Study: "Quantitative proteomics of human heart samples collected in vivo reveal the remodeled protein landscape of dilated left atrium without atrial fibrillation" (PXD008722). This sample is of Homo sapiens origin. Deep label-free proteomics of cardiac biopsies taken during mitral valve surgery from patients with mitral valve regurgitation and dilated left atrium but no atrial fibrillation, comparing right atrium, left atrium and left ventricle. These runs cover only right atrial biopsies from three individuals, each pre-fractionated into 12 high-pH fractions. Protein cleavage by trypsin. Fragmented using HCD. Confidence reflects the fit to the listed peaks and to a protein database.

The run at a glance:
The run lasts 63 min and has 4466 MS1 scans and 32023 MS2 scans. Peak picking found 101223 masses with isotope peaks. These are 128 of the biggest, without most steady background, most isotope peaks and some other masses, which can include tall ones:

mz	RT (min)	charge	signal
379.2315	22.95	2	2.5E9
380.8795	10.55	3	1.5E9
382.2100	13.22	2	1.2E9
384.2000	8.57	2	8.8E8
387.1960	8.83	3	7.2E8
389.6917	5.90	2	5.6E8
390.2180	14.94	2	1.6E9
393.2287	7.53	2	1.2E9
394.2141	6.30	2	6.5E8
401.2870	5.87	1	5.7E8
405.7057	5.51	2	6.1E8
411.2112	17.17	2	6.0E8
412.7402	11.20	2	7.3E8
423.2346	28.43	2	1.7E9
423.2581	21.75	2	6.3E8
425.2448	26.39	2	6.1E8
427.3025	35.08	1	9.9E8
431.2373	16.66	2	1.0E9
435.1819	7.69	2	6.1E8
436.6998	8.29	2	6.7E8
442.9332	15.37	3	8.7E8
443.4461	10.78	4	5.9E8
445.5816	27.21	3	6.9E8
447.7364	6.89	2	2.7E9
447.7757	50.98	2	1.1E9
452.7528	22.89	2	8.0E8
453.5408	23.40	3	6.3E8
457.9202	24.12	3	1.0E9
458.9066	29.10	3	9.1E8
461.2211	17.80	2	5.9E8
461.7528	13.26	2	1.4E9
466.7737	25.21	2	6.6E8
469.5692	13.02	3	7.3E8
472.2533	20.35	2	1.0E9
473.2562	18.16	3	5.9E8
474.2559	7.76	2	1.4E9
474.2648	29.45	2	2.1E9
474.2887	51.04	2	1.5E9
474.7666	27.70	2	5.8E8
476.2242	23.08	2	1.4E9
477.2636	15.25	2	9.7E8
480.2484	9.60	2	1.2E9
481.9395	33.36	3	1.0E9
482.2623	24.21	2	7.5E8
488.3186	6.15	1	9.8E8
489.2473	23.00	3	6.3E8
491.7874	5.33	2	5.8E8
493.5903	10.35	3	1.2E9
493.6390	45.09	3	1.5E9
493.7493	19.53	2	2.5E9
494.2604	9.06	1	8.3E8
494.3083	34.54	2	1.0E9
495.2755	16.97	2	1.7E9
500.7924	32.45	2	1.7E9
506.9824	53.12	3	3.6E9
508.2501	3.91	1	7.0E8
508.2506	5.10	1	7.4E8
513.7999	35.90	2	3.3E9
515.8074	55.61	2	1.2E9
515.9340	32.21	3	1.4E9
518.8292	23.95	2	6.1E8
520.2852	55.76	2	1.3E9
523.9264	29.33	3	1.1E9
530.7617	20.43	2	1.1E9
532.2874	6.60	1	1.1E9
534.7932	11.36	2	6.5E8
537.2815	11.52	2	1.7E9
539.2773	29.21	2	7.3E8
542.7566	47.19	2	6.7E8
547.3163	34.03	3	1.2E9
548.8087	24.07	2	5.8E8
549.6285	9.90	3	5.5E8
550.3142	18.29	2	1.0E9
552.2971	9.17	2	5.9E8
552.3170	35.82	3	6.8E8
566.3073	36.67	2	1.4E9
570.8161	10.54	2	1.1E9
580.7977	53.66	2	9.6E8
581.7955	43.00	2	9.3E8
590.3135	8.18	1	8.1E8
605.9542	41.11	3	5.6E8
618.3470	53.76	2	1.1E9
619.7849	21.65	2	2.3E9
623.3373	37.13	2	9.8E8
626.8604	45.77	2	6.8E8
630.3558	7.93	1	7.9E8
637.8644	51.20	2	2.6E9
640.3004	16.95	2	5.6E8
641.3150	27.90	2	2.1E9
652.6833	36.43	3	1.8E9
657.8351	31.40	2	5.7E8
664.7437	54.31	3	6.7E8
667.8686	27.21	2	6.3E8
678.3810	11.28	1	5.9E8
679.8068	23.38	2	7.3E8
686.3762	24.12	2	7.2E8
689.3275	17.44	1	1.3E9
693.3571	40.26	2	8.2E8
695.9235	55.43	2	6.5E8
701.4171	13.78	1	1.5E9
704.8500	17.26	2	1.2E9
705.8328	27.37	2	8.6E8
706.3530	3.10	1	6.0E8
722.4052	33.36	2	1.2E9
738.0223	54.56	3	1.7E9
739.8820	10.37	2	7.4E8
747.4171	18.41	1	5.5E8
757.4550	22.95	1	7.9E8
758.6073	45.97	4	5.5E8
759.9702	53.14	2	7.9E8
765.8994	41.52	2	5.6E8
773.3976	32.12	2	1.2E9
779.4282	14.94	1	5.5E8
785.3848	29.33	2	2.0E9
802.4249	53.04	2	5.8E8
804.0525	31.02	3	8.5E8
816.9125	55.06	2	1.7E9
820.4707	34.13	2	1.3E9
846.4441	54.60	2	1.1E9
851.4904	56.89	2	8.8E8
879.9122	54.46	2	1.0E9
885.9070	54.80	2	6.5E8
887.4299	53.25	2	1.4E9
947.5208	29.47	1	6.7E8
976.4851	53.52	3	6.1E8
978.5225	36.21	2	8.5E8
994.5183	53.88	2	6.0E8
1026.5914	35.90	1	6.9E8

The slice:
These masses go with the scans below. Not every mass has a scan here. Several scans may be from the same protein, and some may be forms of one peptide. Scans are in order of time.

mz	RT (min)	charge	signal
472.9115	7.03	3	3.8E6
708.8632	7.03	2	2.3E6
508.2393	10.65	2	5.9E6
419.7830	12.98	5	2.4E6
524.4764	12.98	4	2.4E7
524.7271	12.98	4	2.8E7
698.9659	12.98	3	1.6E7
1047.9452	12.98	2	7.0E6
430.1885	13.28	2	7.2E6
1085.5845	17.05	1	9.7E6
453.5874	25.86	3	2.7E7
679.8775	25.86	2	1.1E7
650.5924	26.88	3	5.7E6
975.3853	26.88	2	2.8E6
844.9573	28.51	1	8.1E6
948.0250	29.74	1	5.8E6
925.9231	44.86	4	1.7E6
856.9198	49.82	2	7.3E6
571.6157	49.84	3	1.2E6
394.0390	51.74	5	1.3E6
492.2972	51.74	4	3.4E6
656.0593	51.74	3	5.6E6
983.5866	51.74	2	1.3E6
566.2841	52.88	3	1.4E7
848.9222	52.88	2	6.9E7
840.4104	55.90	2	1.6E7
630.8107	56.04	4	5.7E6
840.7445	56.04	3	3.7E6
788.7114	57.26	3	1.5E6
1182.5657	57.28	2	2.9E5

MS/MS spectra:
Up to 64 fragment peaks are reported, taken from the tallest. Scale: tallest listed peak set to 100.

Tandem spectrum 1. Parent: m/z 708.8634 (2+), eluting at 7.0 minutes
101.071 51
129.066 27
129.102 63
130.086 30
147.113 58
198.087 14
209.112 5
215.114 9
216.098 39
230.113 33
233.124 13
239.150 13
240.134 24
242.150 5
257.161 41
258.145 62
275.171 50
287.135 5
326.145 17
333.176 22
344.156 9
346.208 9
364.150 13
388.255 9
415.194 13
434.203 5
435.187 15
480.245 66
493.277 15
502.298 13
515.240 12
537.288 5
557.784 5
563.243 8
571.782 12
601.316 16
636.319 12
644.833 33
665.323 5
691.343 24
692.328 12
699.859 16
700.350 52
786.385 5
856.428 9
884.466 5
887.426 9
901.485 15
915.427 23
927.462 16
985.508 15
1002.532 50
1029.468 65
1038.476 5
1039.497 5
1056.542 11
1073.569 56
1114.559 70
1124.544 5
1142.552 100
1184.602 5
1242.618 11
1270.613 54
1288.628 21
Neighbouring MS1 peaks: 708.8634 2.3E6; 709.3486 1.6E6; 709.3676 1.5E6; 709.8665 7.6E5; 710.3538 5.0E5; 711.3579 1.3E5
First choice: GASQATNRENIQK - firm, 99%
Fragment assignments: [(101.071, "a2"), (129.066, "b2"), (129.102, "y1-18"), (130.086, "y1-17"), (147.113, "y1"), (198.087, "b3-18"), (216.098, "b3"), (242.150, "int. IQ"), (257.161, "y2-18"), (258.145, "y2-17"), (275.171, "y2"), (287.135, "int. ASQ"), (326.145, "b4-18"), (344.156, "b4"), (388.255, "y3"), (415.194, "b5"), (502.298, "y4"), (515.240, "b10(2+)"), (537.288, "y9(2+)"), (571.782, "b11(2+)"), (601.316, "y10(2+)"), (636.319, "y11-17(2+)"), (644.833, "y11(2+)"), (699.859, "precursor-18(2+)"), (700.350, "precursor-17(2+)"), (786.385, "b8"), (884.466, "y7-17"), (887.426, "a9"), (901.485, "y7"), (915.427, "b9"), (985.508, "y8-17"), (1002.532, "y8"), (1029.468, "b10"), (1056.542, "y9-17"), (1073.569, "y9"), (1114.559, "a11"), (1124.544, "b11-18"), (1142.552, "b11"), (1184.602, "y10-17"), (1242.618, "a12"), (1270.613, "b12")]

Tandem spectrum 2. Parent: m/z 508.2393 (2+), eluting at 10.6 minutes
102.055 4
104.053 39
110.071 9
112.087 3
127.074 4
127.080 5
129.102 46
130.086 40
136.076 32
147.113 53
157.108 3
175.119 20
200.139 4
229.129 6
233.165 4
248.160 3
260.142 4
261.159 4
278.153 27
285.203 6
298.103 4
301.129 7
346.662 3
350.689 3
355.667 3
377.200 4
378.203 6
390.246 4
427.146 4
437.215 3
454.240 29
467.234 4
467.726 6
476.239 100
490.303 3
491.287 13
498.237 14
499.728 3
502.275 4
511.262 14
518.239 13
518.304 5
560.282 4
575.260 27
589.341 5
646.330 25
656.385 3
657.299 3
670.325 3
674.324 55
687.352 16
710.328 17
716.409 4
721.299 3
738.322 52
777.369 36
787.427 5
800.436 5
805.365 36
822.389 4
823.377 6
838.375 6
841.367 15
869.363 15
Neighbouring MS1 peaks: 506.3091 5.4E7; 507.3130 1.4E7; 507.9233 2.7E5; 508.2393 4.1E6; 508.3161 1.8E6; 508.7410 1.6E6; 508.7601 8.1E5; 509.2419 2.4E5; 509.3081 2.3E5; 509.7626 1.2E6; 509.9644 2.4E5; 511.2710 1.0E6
First choice: RM(+15.99)VDGYMK - firm, 99%
Fragment assignments: [(104.053, "imm(M)"), (112.087, "imm(R-17)"), (129.102, "y1-18"), (130.086, "y1-17"), (136.076, "imm(Y)"), (147.113, "y1"), (260.142, "y2-18"), (278.153, "y2"), (454.240, "b4-64"), (476.239, "precursor-64(2+)"), (498.237, "y4"), (499.728, "precursor-17(2+)"), (511.262, "b5-64"), (518.239, "b4"), (575.260, "b5"), (674.324, "b6-64"), (710.328, "a6"), (721.299, "b6-17"), (738.322, "b6"), (805.365, "b7-64"), (841.367, "a7"), (869.363, "b7")]

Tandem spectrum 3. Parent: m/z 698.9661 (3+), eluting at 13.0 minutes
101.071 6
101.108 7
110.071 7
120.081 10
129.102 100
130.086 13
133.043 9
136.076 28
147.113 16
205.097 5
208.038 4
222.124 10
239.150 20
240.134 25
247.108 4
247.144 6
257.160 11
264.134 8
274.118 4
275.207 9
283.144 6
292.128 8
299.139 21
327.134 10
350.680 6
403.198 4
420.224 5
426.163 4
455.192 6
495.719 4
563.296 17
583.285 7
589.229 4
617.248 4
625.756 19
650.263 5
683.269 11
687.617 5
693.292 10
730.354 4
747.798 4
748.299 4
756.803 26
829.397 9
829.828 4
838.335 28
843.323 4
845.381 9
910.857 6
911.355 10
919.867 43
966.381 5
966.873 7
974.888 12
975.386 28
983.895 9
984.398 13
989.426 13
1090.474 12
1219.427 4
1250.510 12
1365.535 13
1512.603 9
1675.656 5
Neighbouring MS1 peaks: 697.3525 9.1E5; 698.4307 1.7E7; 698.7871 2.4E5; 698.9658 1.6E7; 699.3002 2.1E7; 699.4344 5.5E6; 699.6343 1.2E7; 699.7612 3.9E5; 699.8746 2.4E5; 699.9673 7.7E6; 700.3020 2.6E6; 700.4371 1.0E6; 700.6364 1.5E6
First choice: KQYYFDC(+57.02)TC(+57.02)EHC(+57.02)QKK - firm, 99%
Fragment assignments: [(101.071, "imm(Q)"), (101.108, "a1"), (110.071, "imm(H)"), (120.081, "b2-18(2+)"), (129.102, "y1-18"), (130.086, "y1-17"), (133.043, "imm(C(cam))"), (136.076, "imm(Y)"), (147.113, "y1"), (239.150, "b2-18"), (240.134, "b2-17"), (257.160, "b2"), (264.134, "int. QY-28"), (275.207, "y2"), (283.144, "b4-18(2+)"), (292.128, "int. QY"), (299.139, "int. YY-28"), (327.134, "int. YY"), (350.680, "y5(2+)"), (403.198, "b3-17"), (420.224, "b3"), (426.163, "int. YFD"), (455.192, "int. QYY"), (563.296, "y4"), (583.285, "b4"), (589.229, "int. YYFD"), (617.248, "y9-17(2+)"), (625.756, "y9(2+)"), (683.269, "y10(2+)"), (693.292, "precursor-17(3+)"), (730.354, "b5"), (747.798, "y11-18(2+)"), (748.299, "y11-18(2+) M+1"), (756.803, "y11(2+)"), (829.397, "y6"), (829.828, "y12-17(2+)"), (838.335, "y12(2+)"), (845.381, "b6"), (911.355, "y13-17(2+)"), (919.867, "y13(2+)"), (966.381, "b14-17(2+)"), (974.888, "b14(2+)"), (975.386, "y14-17(2+)"), (983.895, "y14(2+)"), (984.398, "y14(2+) M+1"), (989.426, "y7"), (1090.474, "y8"), (1250.510, "y9"), (1365.535, "y10"), (1512.603, "y11"), (1675.656, "y12")]

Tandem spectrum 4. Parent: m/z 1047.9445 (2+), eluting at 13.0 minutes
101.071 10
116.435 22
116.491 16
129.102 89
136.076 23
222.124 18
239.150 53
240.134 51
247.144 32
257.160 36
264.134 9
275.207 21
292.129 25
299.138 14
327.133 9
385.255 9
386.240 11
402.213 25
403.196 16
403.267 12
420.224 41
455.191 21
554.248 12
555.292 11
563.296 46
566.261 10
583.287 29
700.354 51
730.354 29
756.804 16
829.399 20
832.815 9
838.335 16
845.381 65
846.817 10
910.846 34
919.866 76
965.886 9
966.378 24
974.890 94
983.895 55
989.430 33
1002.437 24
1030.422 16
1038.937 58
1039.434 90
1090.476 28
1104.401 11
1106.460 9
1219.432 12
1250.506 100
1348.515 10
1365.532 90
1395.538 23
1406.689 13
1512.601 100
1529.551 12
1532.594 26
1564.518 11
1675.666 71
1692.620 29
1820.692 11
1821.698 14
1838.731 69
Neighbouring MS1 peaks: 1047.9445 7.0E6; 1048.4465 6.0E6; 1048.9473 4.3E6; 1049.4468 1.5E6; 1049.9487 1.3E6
The same neutral mass as scan 3, in a different charge state and at about the same time. Recurring here: that scan's y9, y10, y11, y11(2+), y12, y12(2+), y13(2+) and y14(2+).
First choice: KQYYFDC(+57.02)TC(+57.02)EHC(+57.02)QKK - firm, 99%
Fragment assignments: [(101.071, "imm(Q)"), (129.102, "y1-18"), (136.076, "imm(Y)"), (239.150, "b2-18"), (240.134, "b2-17"), (257.160, "b2"), (264.134, "int. QY-28"), (275.207, "y2"), (292.129, "int. QY"), (299.138, "int. YY-28"), (327.133, "int. YY"), (385.255, "y3-18"), (386.240, "y3-17"), (402.213, "b3-18"), (403.196, "b3-17"), (403.267, "y3"), (420.224, "b3"), (455.191, "int. QYY"), (554.248, "int. HC(+57.02)QK"), (555.292, "a4"), (563.296, "y4"), (566.261, "b4-17"), (583.287, "b4"), (700.354, "y5"), (730.354, "b5"), (756.804, "y11(2+)"), (829.399, "y6"), (838.335, "y12(2+)"), (845.381, "b6"), (846.817, "b12(2+)"), (910.846, "b13(2+)"), (919.866, "y13(2+)"), (965.886, "b14-18(2+)"), (966.378, "b14-17(2+)"), (974.890, "b14(2+)"), (983.895, "y14(2+)"), (989.430, "y7"), (1038.937, "precursor-18(2+)"), (1039.434, "precursor-17(2+)"), (1090.476, "y8"), (1106.460, "b8"), (1250.506, "y9"), (1348.515, "y10-17"), (1365.532, "y10"), (1395.538, "b10"), (1512.601, "y11"), (1532.594, "b11"), (1675.666, "y12"), (1692.620, "b12"), (1820.692, "b13"), (1821.698, "y13-17"), (1838.731, "y13")]

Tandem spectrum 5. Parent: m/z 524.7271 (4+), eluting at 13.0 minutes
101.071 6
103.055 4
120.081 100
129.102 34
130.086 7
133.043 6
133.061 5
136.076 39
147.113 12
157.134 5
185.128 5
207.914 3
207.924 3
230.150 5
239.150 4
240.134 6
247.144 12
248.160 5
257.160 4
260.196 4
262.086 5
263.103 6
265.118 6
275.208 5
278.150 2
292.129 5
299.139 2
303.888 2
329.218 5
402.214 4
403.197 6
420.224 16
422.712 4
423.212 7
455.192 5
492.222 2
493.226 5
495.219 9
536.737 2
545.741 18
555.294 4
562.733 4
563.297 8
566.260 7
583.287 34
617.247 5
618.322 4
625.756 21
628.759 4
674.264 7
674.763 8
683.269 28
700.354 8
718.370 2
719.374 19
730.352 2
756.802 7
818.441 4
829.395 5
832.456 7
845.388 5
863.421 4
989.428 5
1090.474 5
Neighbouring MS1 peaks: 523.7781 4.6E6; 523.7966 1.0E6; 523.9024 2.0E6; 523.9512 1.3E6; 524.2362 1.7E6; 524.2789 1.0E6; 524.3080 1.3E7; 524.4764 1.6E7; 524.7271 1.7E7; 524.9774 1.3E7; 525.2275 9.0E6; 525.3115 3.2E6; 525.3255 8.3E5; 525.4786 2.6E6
First choice: KQYYFDC(+57.02)TC(+57.02)EHC(+57.02)QKK selected as M+1 - firm, 99%
Fragment assignments: [(101.071, "imm(Q)"), (120.081, "b2-18(2+)"), (129.102, "y1-18"), (130.086, "y1-17"), (133.043, "imm(C(cam))"), (136.076, "imm(Y)"), (147.113, "y1"), (239.150, "b2-18"), (240.134, "b2-17"), (257.160, "b2"), (262.086, "int. C(+57.02)T"), (263.103, "int. FD"), (275.208, "y2"), (292.129, "int. QY"), (402.214, "b3-18"), (403.197, "b3-17"), (420.224, "b3"), (455.192, "int. QYY"), (495.219, "y7(2+)"), (536.737, "y8-18(2+)"), (545.741, "y8(2+)"), (555.294, "a4"), (563.297, "y4"), (566.260, "b4-17"), (583.287, "b4"), (617.247, "y9-17(2+)"), (625.756, "y9(2+)"), (674.264, "y10-18(2+)"), (674.763, "y10-17(2+)"), (683.269, "y10(2+)"), (700.354, "y5"), (730.352, "b5"), (756.802, "y11(2+)"), (829.395, "y6"), (845.388, "b6"), (989.428, "y7"), (1090.474, "y8")]

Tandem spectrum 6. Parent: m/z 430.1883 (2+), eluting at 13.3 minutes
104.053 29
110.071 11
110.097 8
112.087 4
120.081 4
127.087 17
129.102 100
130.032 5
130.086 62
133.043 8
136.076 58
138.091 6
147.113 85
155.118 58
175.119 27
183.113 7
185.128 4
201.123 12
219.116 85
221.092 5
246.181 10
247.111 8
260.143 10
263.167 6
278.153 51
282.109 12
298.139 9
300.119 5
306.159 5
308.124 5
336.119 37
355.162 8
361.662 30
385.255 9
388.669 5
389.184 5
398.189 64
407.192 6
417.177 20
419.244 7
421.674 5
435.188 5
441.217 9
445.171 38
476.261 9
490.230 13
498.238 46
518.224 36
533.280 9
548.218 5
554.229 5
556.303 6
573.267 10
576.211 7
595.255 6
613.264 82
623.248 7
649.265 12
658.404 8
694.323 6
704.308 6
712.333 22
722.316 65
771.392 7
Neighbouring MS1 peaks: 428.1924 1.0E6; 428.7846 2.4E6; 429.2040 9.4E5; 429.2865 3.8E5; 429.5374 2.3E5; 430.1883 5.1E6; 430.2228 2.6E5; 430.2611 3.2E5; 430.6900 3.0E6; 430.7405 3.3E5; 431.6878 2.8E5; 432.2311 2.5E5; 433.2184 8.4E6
Compared with scan 2, this peptide measures about 156.10 Da lighter. The peaks in common include that scan's y1, y2 and y4.
First choice: M(+15.99)VDGYMK - firm, 99%
Fragment assignments: [(104.053, "imm(M)"), (129.102, "y1-18"), (130.086, "y1-17"), (136.076, "imm(Y)"), (147.113, "y1"), (183.113, "b2-64"), (219.116, "a2"), (221.092, "int. GY"), (247.111, "b2"), (260.143, "y2-18"), (278.153, "y2"), (298.139, "b3-64"), (336.119, "int. DGY"), (355.162, "b4-64"), (398.189, "precursor-64(2+)"), (421.674, "precursor-17(2+)"), (435.188, "int. VDGY"), (441.217, "y3"), (498.238, "y4"), (518.224, "b5-64"), (595.255, "y5-18"), (613.264, "y5"), (649.265, "b6-64"), (694.323, "y6-18"), (712.333, "y6")]

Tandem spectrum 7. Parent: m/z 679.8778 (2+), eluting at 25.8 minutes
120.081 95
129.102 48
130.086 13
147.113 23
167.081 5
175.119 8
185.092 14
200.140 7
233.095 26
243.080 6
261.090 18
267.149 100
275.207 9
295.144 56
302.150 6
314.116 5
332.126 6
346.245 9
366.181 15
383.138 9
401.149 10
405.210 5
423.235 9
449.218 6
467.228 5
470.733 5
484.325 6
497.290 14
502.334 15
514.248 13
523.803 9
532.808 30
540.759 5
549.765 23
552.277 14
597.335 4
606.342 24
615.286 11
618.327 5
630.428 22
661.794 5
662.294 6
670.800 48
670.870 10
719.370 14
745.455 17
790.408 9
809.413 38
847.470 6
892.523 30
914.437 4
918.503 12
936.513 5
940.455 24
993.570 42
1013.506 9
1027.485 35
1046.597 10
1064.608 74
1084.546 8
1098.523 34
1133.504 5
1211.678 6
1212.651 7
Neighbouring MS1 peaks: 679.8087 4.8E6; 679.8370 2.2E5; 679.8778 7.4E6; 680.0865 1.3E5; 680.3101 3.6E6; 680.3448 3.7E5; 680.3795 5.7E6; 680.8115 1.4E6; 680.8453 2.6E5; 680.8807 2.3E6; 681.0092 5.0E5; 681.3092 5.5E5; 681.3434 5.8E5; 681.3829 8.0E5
First choice: FFATFDKGVAKK - firm, 99%
Fragment assignments: [(120.081, "imm(F)"), (129.102, "y1-18"), (130.086, "y1-17"), (147.113, "y1"), (200.140, "int. AK"), (267.149, "a2"), (275.207, "y2"), (295.144, "b2"), (346.245, "y3"), (366.181, "b3"), (449.218, "b4-18"), (467.228, "b4"), (497.290, "y9(2+)"), (502.334, "y5"), (523.803, "y10-18(2+)"), (532.808, "y10(2+)"), (597.335, "y11-18(2+)"), (606.342, "y11(2+)"), (630.428, "y6"), (670.870, "precursor-18(2+)"), (745.455, "y7"), (892.523, "y8"), (914.437, "b8"), (993.570, "y9"), (1013.506, "b9"), (1046.597, "y10-18"), (1064.608, "y10"), (1084.546, "b10"), (1211.678, "y11"), (1212.651, "b11")]
Probable second peptide in the scan: EMASMKEEFTR, charge 2, m/z 679.81; its peaks: y1 175.119, b2 261.090, b3 332.126, y3 423.235, y4 552.277, y6 809.413, y7 940.455, y8 1027.485, y9 1098.523

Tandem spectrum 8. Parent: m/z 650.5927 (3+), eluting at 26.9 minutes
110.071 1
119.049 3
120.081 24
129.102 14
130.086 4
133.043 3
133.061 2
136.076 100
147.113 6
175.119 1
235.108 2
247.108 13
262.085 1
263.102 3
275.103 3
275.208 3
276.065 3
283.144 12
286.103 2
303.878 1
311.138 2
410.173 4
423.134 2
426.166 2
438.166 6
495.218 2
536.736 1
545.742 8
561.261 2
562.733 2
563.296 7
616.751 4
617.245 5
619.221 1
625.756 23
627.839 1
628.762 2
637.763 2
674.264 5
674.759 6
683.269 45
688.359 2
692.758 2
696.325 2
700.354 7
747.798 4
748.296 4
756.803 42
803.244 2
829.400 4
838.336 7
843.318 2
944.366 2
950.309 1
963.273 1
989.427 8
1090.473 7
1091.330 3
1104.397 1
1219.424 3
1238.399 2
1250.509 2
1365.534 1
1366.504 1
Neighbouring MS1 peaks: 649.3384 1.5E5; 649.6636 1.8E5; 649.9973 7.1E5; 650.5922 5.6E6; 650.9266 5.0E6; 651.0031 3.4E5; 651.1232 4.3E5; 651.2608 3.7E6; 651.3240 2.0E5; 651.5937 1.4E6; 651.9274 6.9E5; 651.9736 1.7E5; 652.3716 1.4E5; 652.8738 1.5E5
Compared with scan 4, this peptide measures about 145.12 Da lighter. The peaks in common include scan 4's y5, y6, y7, y8, y9, y10, y11(2+) and y12(2+). Moved by the same mass: scan 4's b3 to 275.103 (b2 here), b4 to 438.166 (b3 here).
First choice: (-17.03)-QYYFDC(+57.02)TC(+57.02)EHC(+57.02)QKK - firm, 99%
Fragment assignments: [(110.071, "imm(H)"), (120.081, "imm(F)"), (129.102, "y1-18"), (130.086, "y1-17"), (133.043, "imm(C(cam))"), (136.076, "imm(Y)"), (147.113, "y1"), (235.108, "int. FD-28"), (247.108, "a2"), (262.085, "int. C(+57.02)T"), (263.102, "int. FD"), (275.103, "b2"), (275.208, "y2"), (276.065, "int. DC(+57.02)"), (283.144, "int. YF-28"), (311.138, "int. YF"), (410.173, "a3"), (423.134, "int. FDC(+57.02)"), (426.166, "int. YFD"), (438.166, "b3"), (495.218, "y7(2+)"), (536.736, "y8-18(2+)"), (545.742, "y8(2+)"), (563.296, "y4"), (616.751, "y9-18(2+)"), (617.245, "y9-17(2+)"), (625.756, "y9(2+)"), (674.264, "y10-18(2+)"), (674.759, "y10-17(2+)"), (683.269, "y10(2+)"), (700.354, "y5"), (747.798, "y11-18(2+)"), (748.296, "y11-17(2+)"), (756.803, "y11(2+)"), (829.400, "y6"), (838.336, "y12(2+)"), (989.427, "y7"), (1090.473, "y8"), (1250.509, "y9"), (1365.534, "y10")]

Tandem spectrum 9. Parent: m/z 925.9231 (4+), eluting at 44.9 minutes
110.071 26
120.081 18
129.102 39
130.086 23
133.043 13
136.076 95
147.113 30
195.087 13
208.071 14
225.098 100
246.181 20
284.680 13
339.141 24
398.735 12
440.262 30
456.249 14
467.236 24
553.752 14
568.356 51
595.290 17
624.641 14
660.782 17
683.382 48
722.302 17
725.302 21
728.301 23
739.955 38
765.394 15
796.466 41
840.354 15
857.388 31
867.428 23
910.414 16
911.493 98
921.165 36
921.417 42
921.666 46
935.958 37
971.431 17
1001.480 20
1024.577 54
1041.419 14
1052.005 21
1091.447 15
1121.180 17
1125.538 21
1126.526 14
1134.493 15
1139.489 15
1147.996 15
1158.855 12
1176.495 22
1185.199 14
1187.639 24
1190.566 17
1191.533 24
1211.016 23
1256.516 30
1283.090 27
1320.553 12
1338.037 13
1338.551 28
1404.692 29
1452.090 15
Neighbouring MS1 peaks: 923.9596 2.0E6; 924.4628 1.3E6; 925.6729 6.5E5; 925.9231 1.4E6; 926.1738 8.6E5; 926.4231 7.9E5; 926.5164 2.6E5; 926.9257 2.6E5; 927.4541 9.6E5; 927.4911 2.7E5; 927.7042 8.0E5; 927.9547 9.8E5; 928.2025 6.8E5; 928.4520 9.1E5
First choice: SHNKQFDNYGEEFTMHDTIGC(+57.02)YLDIDKGHVK selected as M+2 - firm, 99%
Fragment assignments: [(110.071, "imm(H)"), (120.081, "imm(F)"), (129.102, "y1-18"), (130.086, "y1-17"), (133.043, "imm(C(cam))"), (136.076, "imm(Y)"), (147.113, "y1"), (195.087, "int. GH"), (225.098, "b2"), (246.181, "y2"), (284.680, "y5(2+)"), (339.141, "b3"), (398.735, "y7(2+)"), (440.262, "y4"), (456.249, "y8(2+)"), (467.236, "b4"), (568.356, "y5"), (595.290, "b5"), (660.782, "b11(2+)"), (683.382, "y6"), (725.302, "b12(2+)"), (796.466, "y7"), (840.354, "b7-17"), (857.388, "b7"), (867.428, "y15(2+)"), (911.493, "y8"), (921.165, "precursor-17(4+)"), (921.417, "precursor-17(4+) M+1"), (921.666, "precursor-17(4+) M+2"), (935.958, "y16(2+)"), (971.431, "b8"), (1001.480, "y17(2+)"), (1024.577, "y9"), (1052.005, "y18(2+)"), (1091.447, "b18(2+)"), (1125.538, "y19(2+)"), (1134.493, "b9"), (1139.489, "b19-17(2+)"), (1147.996, "b19(2+)"), (1158.855, "y29(3+)"), (1176.495, "b20(2+)"), (1187.639, "y10"), (1256.516, "b21(2+)"), (1283.090, "y22(2+)"), (1320.553, "b11"), (1338.037, "b22(2+)"), (1404.692, "y12"), (1452.090, "b24(2+)")]

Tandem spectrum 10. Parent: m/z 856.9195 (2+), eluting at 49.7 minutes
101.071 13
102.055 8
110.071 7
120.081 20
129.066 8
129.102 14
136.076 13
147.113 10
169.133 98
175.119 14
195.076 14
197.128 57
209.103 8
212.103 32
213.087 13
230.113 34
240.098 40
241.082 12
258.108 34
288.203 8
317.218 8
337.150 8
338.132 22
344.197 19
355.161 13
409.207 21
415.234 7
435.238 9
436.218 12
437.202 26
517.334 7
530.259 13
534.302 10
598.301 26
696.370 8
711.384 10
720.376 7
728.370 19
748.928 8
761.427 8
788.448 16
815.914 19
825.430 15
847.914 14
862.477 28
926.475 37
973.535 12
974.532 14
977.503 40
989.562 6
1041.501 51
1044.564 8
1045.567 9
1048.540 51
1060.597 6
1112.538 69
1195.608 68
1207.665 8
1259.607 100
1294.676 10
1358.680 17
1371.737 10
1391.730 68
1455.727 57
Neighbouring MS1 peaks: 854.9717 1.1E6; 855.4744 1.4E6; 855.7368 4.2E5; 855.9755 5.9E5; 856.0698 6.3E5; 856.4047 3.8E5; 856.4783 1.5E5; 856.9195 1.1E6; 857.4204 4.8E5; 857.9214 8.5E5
First choice: QEPVFADTNIYM(+15.99)LR - firm, 99%
Fragment assignments: [(101.071, "a1"), (102.055, "imm(E)"), (120.081, "imm(F)"), (136.076, "imm(Y)"), (169.133, "int. PV-28"), (175.119, "y1"), (197.128, "int. PV"), (230.113, "a2"), (240.098, "b2-18"), (241.082, "b2-17"), (258.108, "b2"), (288.203, "y2"), (337.150, "b3-18"), (338.132, "b3-17"), (344.197, "int. PVF"), (355.161, "b3"), (415.234, "int. PVFA"), (435.238, "y3"), (436.218, "b4-18"), (437.202, "b4-17"), (530.259, "int. PVFAD"), (534.302, "y4-64"), (598.301, "y4"), (696.370, "y12-64(2+)"), (711.384, "y5"), (728.370, "y12(2+)"), (761.427, "y6-64"), (825.430, "y6"), (847.914, "precursor-18(2+)"), (862.477, "y7-64"), (926.475, "y7"), (977.503, "y8-64"), (1041.501, "y8"), (1048.540, "y9-64"), (1112.538, "y9"), (1195.608, "y10-64"), (1259.607, "y10"), (1294.676, "y11-64"), (1358.680, "y11"), (1391.730, "y12-64"), (1455.727, "y12")]
Probable second peptide in the scan: AHEPTYFTVDC(+57.02)AEAGQGDVSIGIK, charge 3, m/z 855.74; its peaks: y1 147.113, b2 209.103, y3 317.218, y5 517.334, y8 788.448, y10 973.535, y11 1044.564

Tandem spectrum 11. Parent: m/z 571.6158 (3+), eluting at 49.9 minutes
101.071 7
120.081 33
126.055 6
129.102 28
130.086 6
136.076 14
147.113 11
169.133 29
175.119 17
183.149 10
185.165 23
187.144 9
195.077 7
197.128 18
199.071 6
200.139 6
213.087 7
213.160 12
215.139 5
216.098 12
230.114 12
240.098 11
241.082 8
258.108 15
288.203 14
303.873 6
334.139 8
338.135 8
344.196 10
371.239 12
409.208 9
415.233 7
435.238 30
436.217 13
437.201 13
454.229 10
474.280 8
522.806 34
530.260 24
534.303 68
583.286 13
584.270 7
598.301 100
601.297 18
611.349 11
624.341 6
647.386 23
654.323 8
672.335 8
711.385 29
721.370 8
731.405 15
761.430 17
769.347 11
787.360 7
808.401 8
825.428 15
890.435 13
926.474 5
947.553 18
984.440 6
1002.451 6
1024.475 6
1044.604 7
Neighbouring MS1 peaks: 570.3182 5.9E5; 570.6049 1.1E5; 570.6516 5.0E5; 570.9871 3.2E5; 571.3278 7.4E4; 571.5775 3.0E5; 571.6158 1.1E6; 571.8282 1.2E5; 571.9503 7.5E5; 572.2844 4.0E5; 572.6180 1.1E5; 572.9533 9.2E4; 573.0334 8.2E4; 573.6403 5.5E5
Same neutral mass as scan 10, at another charge and at about the same time. The peaks in common include that scan's b2, y1, y2, y3, y4, y5, y6 and y7.
First choice: QEPVFADTNIYM(+15.99)LR - firm, 99%
Fragment assignments: [(101.071, "a1"), (120.081, "imm(F)"), (136.076, "imm(Y)"), (169.133, "int. PV-28"), (175.119, "y1"), (197.128, "int. PV"), (216.098, "int. TN"), (230.114, "a2"), (240.098, "b2-18"), (241.082, "b2-17"), (258.108, "b2"), (288.203, "y2"), (334.139, "int. FAD"), (338.135, "b3-17"), (344.196, "int. PVF"), (371.239, "y3-64"), (415.233, "int. PVFA"), (435.238, "y3"), (436.217, "b4-18"), (437.201, "b4-17"), (454.229, "b4"), (530.260, "int. PVFAD"), (534.303, "y4-64"), (583.286, "b5-18"), (584.270, "b5-17"), (598.301, "y4"), (601.297, "b5"), (647.386, "y5-64"), (654.323, "b6-18"), (672.335, "b6"), (711.385, "y5"), (761.430, "y6-64"), (769.347, "b7-18"), (787.360, "b7"), (808.401, "y6-17"), (825.428, "y6"), (926.474, "y7"), (984.440, "b9-18"), (1002.451, "b9"), (1024.475, "y8-17")]

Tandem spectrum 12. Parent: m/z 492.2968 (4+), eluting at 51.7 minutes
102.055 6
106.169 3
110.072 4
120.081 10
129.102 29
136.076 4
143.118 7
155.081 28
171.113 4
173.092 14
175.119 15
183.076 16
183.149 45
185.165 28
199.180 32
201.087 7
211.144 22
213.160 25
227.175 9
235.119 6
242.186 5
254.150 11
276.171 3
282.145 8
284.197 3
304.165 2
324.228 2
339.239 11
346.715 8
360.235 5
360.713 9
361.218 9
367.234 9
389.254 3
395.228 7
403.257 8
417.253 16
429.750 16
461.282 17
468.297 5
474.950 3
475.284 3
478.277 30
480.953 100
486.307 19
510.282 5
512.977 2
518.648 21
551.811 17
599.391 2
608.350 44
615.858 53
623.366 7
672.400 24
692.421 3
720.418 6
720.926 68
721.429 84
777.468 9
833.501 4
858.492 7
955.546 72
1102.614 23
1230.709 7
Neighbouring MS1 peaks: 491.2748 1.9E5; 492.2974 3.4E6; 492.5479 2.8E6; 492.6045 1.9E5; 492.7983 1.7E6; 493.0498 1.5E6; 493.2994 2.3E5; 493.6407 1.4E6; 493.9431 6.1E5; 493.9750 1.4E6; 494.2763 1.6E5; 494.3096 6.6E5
First choice: EAVILPIKFPHLFTGKR - firm, 99%
Fragment assignments: [(102.055, "a1"), (110.072, "imm(H)"), (120.081, "imm(F)"), (143.118, "int. AV-28"), (171.113, "int. AV"), (173.092, "a2"), (175.119, "y1"), (183.076, "b2-18"), (183.149, "int. LP-28"), (185.165, "int. VI-28"), (199.180, "int. IL-28"), (201.087, "b2"), (211.144, "int. LP"), (213.160, "int. VI"), (227.175, "int. IL"), (235.119, "int. PH"), (242.186, "int. IK"), (276.171, "int. KF"), (282.145, "b3-18"), (284.197, "int. AVI"), (324.228, "int. ILP"), (339.239, "int. PIK"), (360.235, "y3"), (361.218, "y6(2+)"), (389.254, "int. IKF"), (395.228, "b4-18"), (429.750, "y7(2+)"), (461.282, "y4"), (478.277, "y8(2+)"), (480.953, "y12(3+)"), (486.307, "int. PIKF"), (510.282, "int. KFPH"), (518.648, "y13(3+)"), (551.811, "y9(2+)"), (608.350, "y5"), (615.858, "y10(2+)"), (672.400, "y11(2+)"), (720.418, "int. PIKFPH"), (720.926, "y12(2+)"), (721.429, "y6"), (777.468, "y13(2+)"), (858.492, "y7"), (955.546, "y8"), (1102.614, "y9"), (1230.709, "y10")]

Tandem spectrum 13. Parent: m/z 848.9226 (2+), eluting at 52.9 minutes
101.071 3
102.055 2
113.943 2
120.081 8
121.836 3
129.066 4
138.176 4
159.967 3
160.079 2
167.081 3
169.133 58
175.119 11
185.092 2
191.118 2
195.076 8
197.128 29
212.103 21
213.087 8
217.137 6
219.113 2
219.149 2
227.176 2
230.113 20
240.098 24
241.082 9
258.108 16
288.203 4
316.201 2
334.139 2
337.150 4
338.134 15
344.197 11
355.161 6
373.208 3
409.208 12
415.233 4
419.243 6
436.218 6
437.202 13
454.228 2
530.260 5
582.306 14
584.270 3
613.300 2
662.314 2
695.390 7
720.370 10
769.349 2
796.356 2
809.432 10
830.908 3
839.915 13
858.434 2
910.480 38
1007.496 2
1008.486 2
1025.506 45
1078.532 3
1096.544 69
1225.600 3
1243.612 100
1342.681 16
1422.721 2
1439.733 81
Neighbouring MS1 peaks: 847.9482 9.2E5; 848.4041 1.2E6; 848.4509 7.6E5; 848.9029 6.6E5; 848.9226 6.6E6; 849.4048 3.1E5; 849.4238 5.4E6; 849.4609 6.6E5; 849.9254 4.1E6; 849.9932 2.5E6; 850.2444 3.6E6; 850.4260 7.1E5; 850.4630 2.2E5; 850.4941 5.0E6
Compared with scan 10, the neutral mass is about 15.99 Da lighter. The peaks in common include that scan's b2, b3, y1 and y2. Moved by the same mass: scan 10's y3 to 419.243, y4 to 582.306, y5 to 695.390, y6 to 809.432, y7 to 910.480.
First choice: QEPVFADTNIYMLR - firm, 99%
Fragment assignments: [(101.071, "a1"), (102.055, "imm(E)"), (120.081, "imm(F)"), (169.133, "int. PV-28"), (175.119, "y1"), (191.118, "int. FA-28"), (197.128, "int. PV"), (219.113, "int. FA"), (230.113, "a2"), (240.098, "b2-18"), (241.082, "b2-17"), (258.108, "b2"), (288.203, "y2"), (334.139, "int. FAD"), (337.150, "b3-18"), (338.134, "b3-17"), (344.197, "int. PVF"), (355.161, "b3"), (415.233, "int. PVFA"), (419.243, "y3"), (436.218, "b4-18"), (437.202, "b4-17"), (454.228, "b4"), (530.260, "int. PVFAD"), (582.306, "y4"), (584.270, "b5-17"), (613.300, "y10-18(2+)"), (695.390, "y5"), (720.370, "y12(2+)"), (769.349, "b7-18"), (809.432, "y6"), (839.915, "precursor-18(2+)"), (910.480, "y7"), (1007.496, "y8-18"), (1008.486, "y8-17"), (1025.506, "y8"), (1078.532, "y9-18"), (1096.544, "y9"), (1225.600, "y10-18"), (1243.612, "y10"), (1342.681, "y11"), (1439.733, "y12")]

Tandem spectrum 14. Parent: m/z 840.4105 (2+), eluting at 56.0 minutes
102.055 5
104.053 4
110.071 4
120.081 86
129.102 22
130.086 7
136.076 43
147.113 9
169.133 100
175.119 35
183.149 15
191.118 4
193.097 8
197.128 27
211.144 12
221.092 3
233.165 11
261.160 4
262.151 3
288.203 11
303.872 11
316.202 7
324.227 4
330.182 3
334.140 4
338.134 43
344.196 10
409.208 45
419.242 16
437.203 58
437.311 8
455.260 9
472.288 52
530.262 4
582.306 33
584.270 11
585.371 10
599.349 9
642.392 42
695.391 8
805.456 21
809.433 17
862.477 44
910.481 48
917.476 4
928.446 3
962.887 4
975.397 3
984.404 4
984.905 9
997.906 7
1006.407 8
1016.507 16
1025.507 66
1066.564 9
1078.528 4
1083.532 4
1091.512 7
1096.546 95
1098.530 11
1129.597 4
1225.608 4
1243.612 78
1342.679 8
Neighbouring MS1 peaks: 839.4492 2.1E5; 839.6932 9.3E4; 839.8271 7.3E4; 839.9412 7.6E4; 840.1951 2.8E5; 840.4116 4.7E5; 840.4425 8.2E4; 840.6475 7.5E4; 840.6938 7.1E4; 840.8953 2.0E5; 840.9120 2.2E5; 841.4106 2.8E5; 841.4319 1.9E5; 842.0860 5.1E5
Compared with scan 13, this peptide measures about 17.02 Da lighter. Shared peaks include that scan's y4, y5, y6, y7, y8, y9, y10 and y11. Moved by the same mass: scan 13's b3 to 338.134, b4 to 437.203.
First choice: (-17.03)-QEPVFADTNIYMLR - firm, 99%
Fragment assignments: [(102.055, "imm(E)"), (104.053, "imm(M)"), (120.081, "imm(F)"), (136.076, "imm(Y)"), (169.133, "int. PV-28"), (175.119, "y1"), (197.128, "int. PV"), (288.203, "y2"), (334.140, "int. FAD"), (338.134, "b3"), (344.196, "int. PVF"), (409.208, "a4"), (419.242, "y3"), (437.203, "b4"), (530.262, "int. PVFAD"), (582.306, "y4"), (584.270, "b5"), (695.391, "y5"), (809.433, "y6"), (910.481, "y7"), (1025.507, "y8"), (1078.528, "y9-18"), (1096.546, "y9"), (1225.608, "y10-18"), (1243.612, "y10"), (1342.679, "y11")]

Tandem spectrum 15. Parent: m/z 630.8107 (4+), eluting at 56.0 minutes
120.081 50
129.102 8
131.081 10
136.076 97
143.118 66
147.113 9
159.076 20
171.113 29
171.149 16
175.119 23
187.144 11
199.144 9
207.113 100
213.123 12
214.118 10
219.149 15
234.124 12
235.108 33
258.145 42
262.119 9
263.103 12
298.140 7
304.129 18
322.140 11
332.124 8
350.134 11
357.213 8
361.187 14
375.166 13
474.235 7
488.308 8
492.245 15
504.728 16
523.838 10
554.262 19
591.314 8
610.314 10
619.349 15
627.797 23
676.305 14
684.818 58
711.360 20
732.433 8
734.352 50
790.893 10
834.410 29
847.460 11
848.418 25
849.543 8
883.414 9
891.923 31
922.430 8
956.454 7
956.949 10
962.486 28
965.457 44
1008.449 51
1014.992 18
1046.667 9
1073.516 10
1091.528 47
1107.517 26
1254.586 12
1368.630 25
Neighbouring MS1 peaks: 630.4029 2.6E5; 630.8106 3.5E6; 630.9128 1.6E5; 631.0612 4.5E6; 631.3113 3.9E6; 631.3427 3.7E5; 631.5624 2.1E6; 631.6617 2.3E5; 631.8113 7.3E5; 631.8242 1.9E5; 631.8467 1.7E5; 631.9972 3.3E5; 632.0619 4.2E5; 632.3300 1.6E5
First choice: AYSAVVFDSLVNFVC(+57.02)HTC(+57.02)FKR - firm, 99%
Fragment assignments: [(120.081, "imm(F)"), (131.081, "int. SA-28"), (136.076, "imm(Y)"), (143.118, "int. AV-28"), (159.076, "int. SA"), (171.113, "int. AV"), (171.149, "int. VV-28"), (175.119, "y1"), (199.144, "int. VV"), (207.113, "a2"), (214.118, "int. VN"), (234.124, "int. NF-28"), (235.108, "b2"), (258.145, "int. SAV"), (262.119, "int. NF"), (263.103, "int. FD"), (304.129, "b3-18"), (322.140, "b3"), (332.124, "int. FDS-18"), (350.134, "int. FDS"), (357.213, "int. SAVV"), (361.187, "int. VNF"), (375.166, "b4-18"), (474.235, "b5-18"), (492.245, "b5"), (504.728, "y7(2+)"), (554.262, "y8(2+)"), (591.314, "b6"), (610.314, "y4"), (627.797, "y9(2+)"), (676.305, "y10-17(2+)"), (684.818, "y10(2+)"), (711.360, "y5"), (734.352, "y11(2+)"), (790.893, "y12(2+)"), (834.410, "y13(2+)"), (848.418, "y6"), (883.414, "y14-17(2+)"), (891.923, "y14(2+)"), (922.430, "b9-18"), (956.454, "y15-18(2+)"), (956.949, "y15-17(2+)"), (965.457, "y15(2+)"), (1008.449, "y7"), (1014.992, "y16(2+)"), (1091.528, "y18-17(2+)"), (1107.517, "y8"), (1254.586, "y9"), (1368.630, "y10")]

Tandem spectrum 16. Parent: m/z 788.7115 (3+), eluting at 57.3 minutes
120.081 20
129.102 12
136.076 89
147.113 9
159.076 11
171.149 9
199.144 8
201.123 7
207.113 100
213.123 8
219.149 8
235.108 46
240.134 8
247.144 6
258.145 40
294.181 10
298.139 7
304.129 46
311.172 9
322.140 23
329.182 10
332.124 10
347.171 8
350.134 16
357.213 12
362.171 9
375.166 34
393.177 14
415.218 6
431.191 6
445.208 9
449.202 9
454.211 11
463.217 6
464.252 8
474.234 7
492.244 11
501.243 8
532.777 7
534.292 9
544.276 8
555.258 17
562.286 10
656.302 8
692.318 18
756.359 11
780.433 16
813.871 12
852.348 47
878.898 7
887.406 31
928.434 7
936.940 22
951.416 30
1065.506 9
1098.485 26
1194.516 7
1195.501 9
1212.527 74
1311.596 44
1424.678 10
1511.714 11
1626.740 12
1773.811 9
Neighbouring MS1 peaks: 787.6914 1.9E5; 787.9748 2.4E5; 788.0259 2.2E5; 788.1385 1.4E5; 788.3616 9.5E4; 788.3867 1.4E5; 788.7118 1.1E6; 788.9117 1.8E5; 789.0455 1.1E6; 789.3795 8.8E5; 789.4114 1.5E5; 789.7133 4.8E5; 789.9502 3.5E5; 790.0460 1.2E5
Against scan 15, the neutral mass is about 156.10 Da lighter. The peaks in common include that scan's b2, b3 and b5. Moved by the same mass: scan 15's y4 to 454.211 (y3 here), y5 to 555.258 (y4 here), y6 to 692.318 (y5 here), y7 to 852.348 (y6 here), y8 to 951.416 (y7 here).
First choice: AYSAVVFDSLVNFVC(+57.02)HTC(+57.02)FK - firm, 99%
Fragment assignments: [(120.081, "imm(F)"), (129.102, "y1-18"), (136.076, "imm(Y)"), (147.113, "y1"), (159.076, "int. SA"), (171.149, "int. VV-28"), (199.144, "int. VV"), (201.123, "int. SL"), (207.113, "a2"), (219.149, "int. VF-28"), (235.108, "b2"), (240.134, "int. SAV-18"), (247.144, "int. VF"), (258.145, "int. SAV"), (294.181, "y2"), (304.129, "b3-18"), (322.140, "b3"), (332.124, "int. FDS-18"), (350.134, "int. FDS"), (357.213, "int. SAVV"), (362.171, "int. VFD"), (375.166, "b4-18"), (393.177, "b4"), (415.218, "int. DSLV"), (449.202, "int. VFDS"), (454.211, "y3"), (463.217, "int. FDSL"), (464.252, "a5"), (474.234, "b5-18"), (492.244, "b5"), (555.258, "y4"), (656.302, "y10(2+)"), (692.318, "y5"), (756.359, "y12(2+)"), (813.871, "y13(2+)"), (852.348, "y6"), (878.898, "y14-17(2+)"), (887.406, "y14(2+)"), (928.434, "y15-17(2+)"), (936.940, "y15(2+)"), (951.416, "y7"), (1065.506, "y18(2+)"), (1098.485, "y8"), (1194.516, "y9-18"), (1195.501, "y9-17"), (1212.527, "y9"), (1311.596, "y10"), (1424.678, "y11"), (1511.714, "y12"), (1626.740, "y13"), (1773.811, "y14")]

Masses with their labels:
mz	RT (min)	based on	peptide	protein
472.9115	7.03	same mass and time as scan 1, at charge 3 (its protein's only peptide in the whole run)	GASQATNRENIQK	ARHGEF17 (rests on one peptide)
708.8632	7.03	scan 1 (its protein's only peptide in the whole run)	GASQATNRENIQK	ARHGEF17 (rests on one peptide)
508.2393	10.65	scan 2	RM(+15.99)VDGYMK	SMYD1
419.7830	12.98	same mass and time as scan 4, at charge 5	KQYYFDC(+57.02)TC(+57.02)EHC(+57.02)QKK	SMYD1
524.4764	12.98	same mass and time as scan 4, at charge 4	KQYYFDC(+57.02)TC(+57.02)EHC(+57.02)QKK	SMYD1
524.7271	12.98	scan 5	KQYYFDC(+57.02)TC(+57.02)EHC(+57.02)QKK selected as M+1	SMYD1
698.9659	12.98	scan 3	KQYYFDC(+57.02)TC(+57.02)EHC(+57.02)QKK	SMYD1
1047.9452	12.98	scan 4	KQYYFDC(+57.02)TC(+57.02)EHC(+57.02)QKK	SMYD1
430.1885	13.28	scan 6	M(+15.99)VDGYMK	SMYD1
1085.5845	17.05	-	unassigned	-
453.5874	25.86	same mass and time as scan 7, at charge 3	FFATFDKGVAKK	CASQ2
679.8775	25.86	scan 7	FFATFDKGVAKK	CASQ2
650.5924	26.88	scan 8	(-17.03)-QYYFDC(+57.02)TC(+57.02)EHC(+57.02)QKK	SMYD1
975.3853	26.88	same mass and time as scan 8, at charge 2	(-17.03)-QYYFDC(+57.02)TC(+57.02)EHC(+57.02)QKK	SMYD1
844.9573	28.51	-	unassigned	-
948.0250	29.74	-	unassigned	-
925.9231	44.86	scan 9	SHNKQFDNYGEEFTMHDTIGC(+57.02)YLDIDKGHVK selected as M+2	DDX1
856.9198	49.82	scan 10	QEPVFADTNIYM(+15.99)LR	SMYD1
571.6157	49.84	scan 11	QEPVFADTNIYM(+15.99)LR	SMYD1
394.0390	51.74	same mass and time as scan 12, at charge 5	EAVILPIKFPHLFTGKR	VPS4A (or a close relative)
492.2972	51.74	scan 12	EAVILPIKFPHLFTGKR	VPS4A (or a close relative)
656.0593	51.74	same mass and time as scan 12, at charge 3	EAVILPIKFPHLFTGKR	VPS4A (or a close relative)
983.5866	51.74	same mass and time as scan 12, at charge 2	EAVILPIKFPHLFTGKR	VPS4A (or a close relative)
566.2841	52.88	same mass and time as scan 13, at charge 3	QEPVFADTNIYMLR	SMYD1
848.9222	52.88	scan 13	QEPVFADTNIYMLR	SMYD1
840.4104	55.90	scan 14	(-17.03)-QEPVFADTNIYMLR	SMYD1
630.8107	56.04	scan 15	AYSAVVFDSLVNFVC(+57.02)HTC(+57.02)FKR	SMYD1
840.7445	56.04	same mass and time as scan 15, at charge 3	AYSAVVFDSLVNFVC(+57.02)HTC(+57.02)FKR	SMYD1
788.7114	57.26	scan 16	AYSAVVFDSLVNFVC(+57.02)HTC(+57.02)FK	SMYD1
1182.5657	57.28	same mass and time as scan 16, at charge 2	AYSAVVFDSLVNFVC(+57.02)HTC(+57.02)FK	SMYD1

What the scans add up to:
- Scans 2, 3, 4, 5, 6, 8, 10, 11, 13, 14, 15 and 16: 7 peptides of Histone-lysine N-methyltransferase SMYD1 (SMYD1, Q8NB12). These scans cover residues 38-58, 268-282, 339-352 and 376-383 of its 490 residues.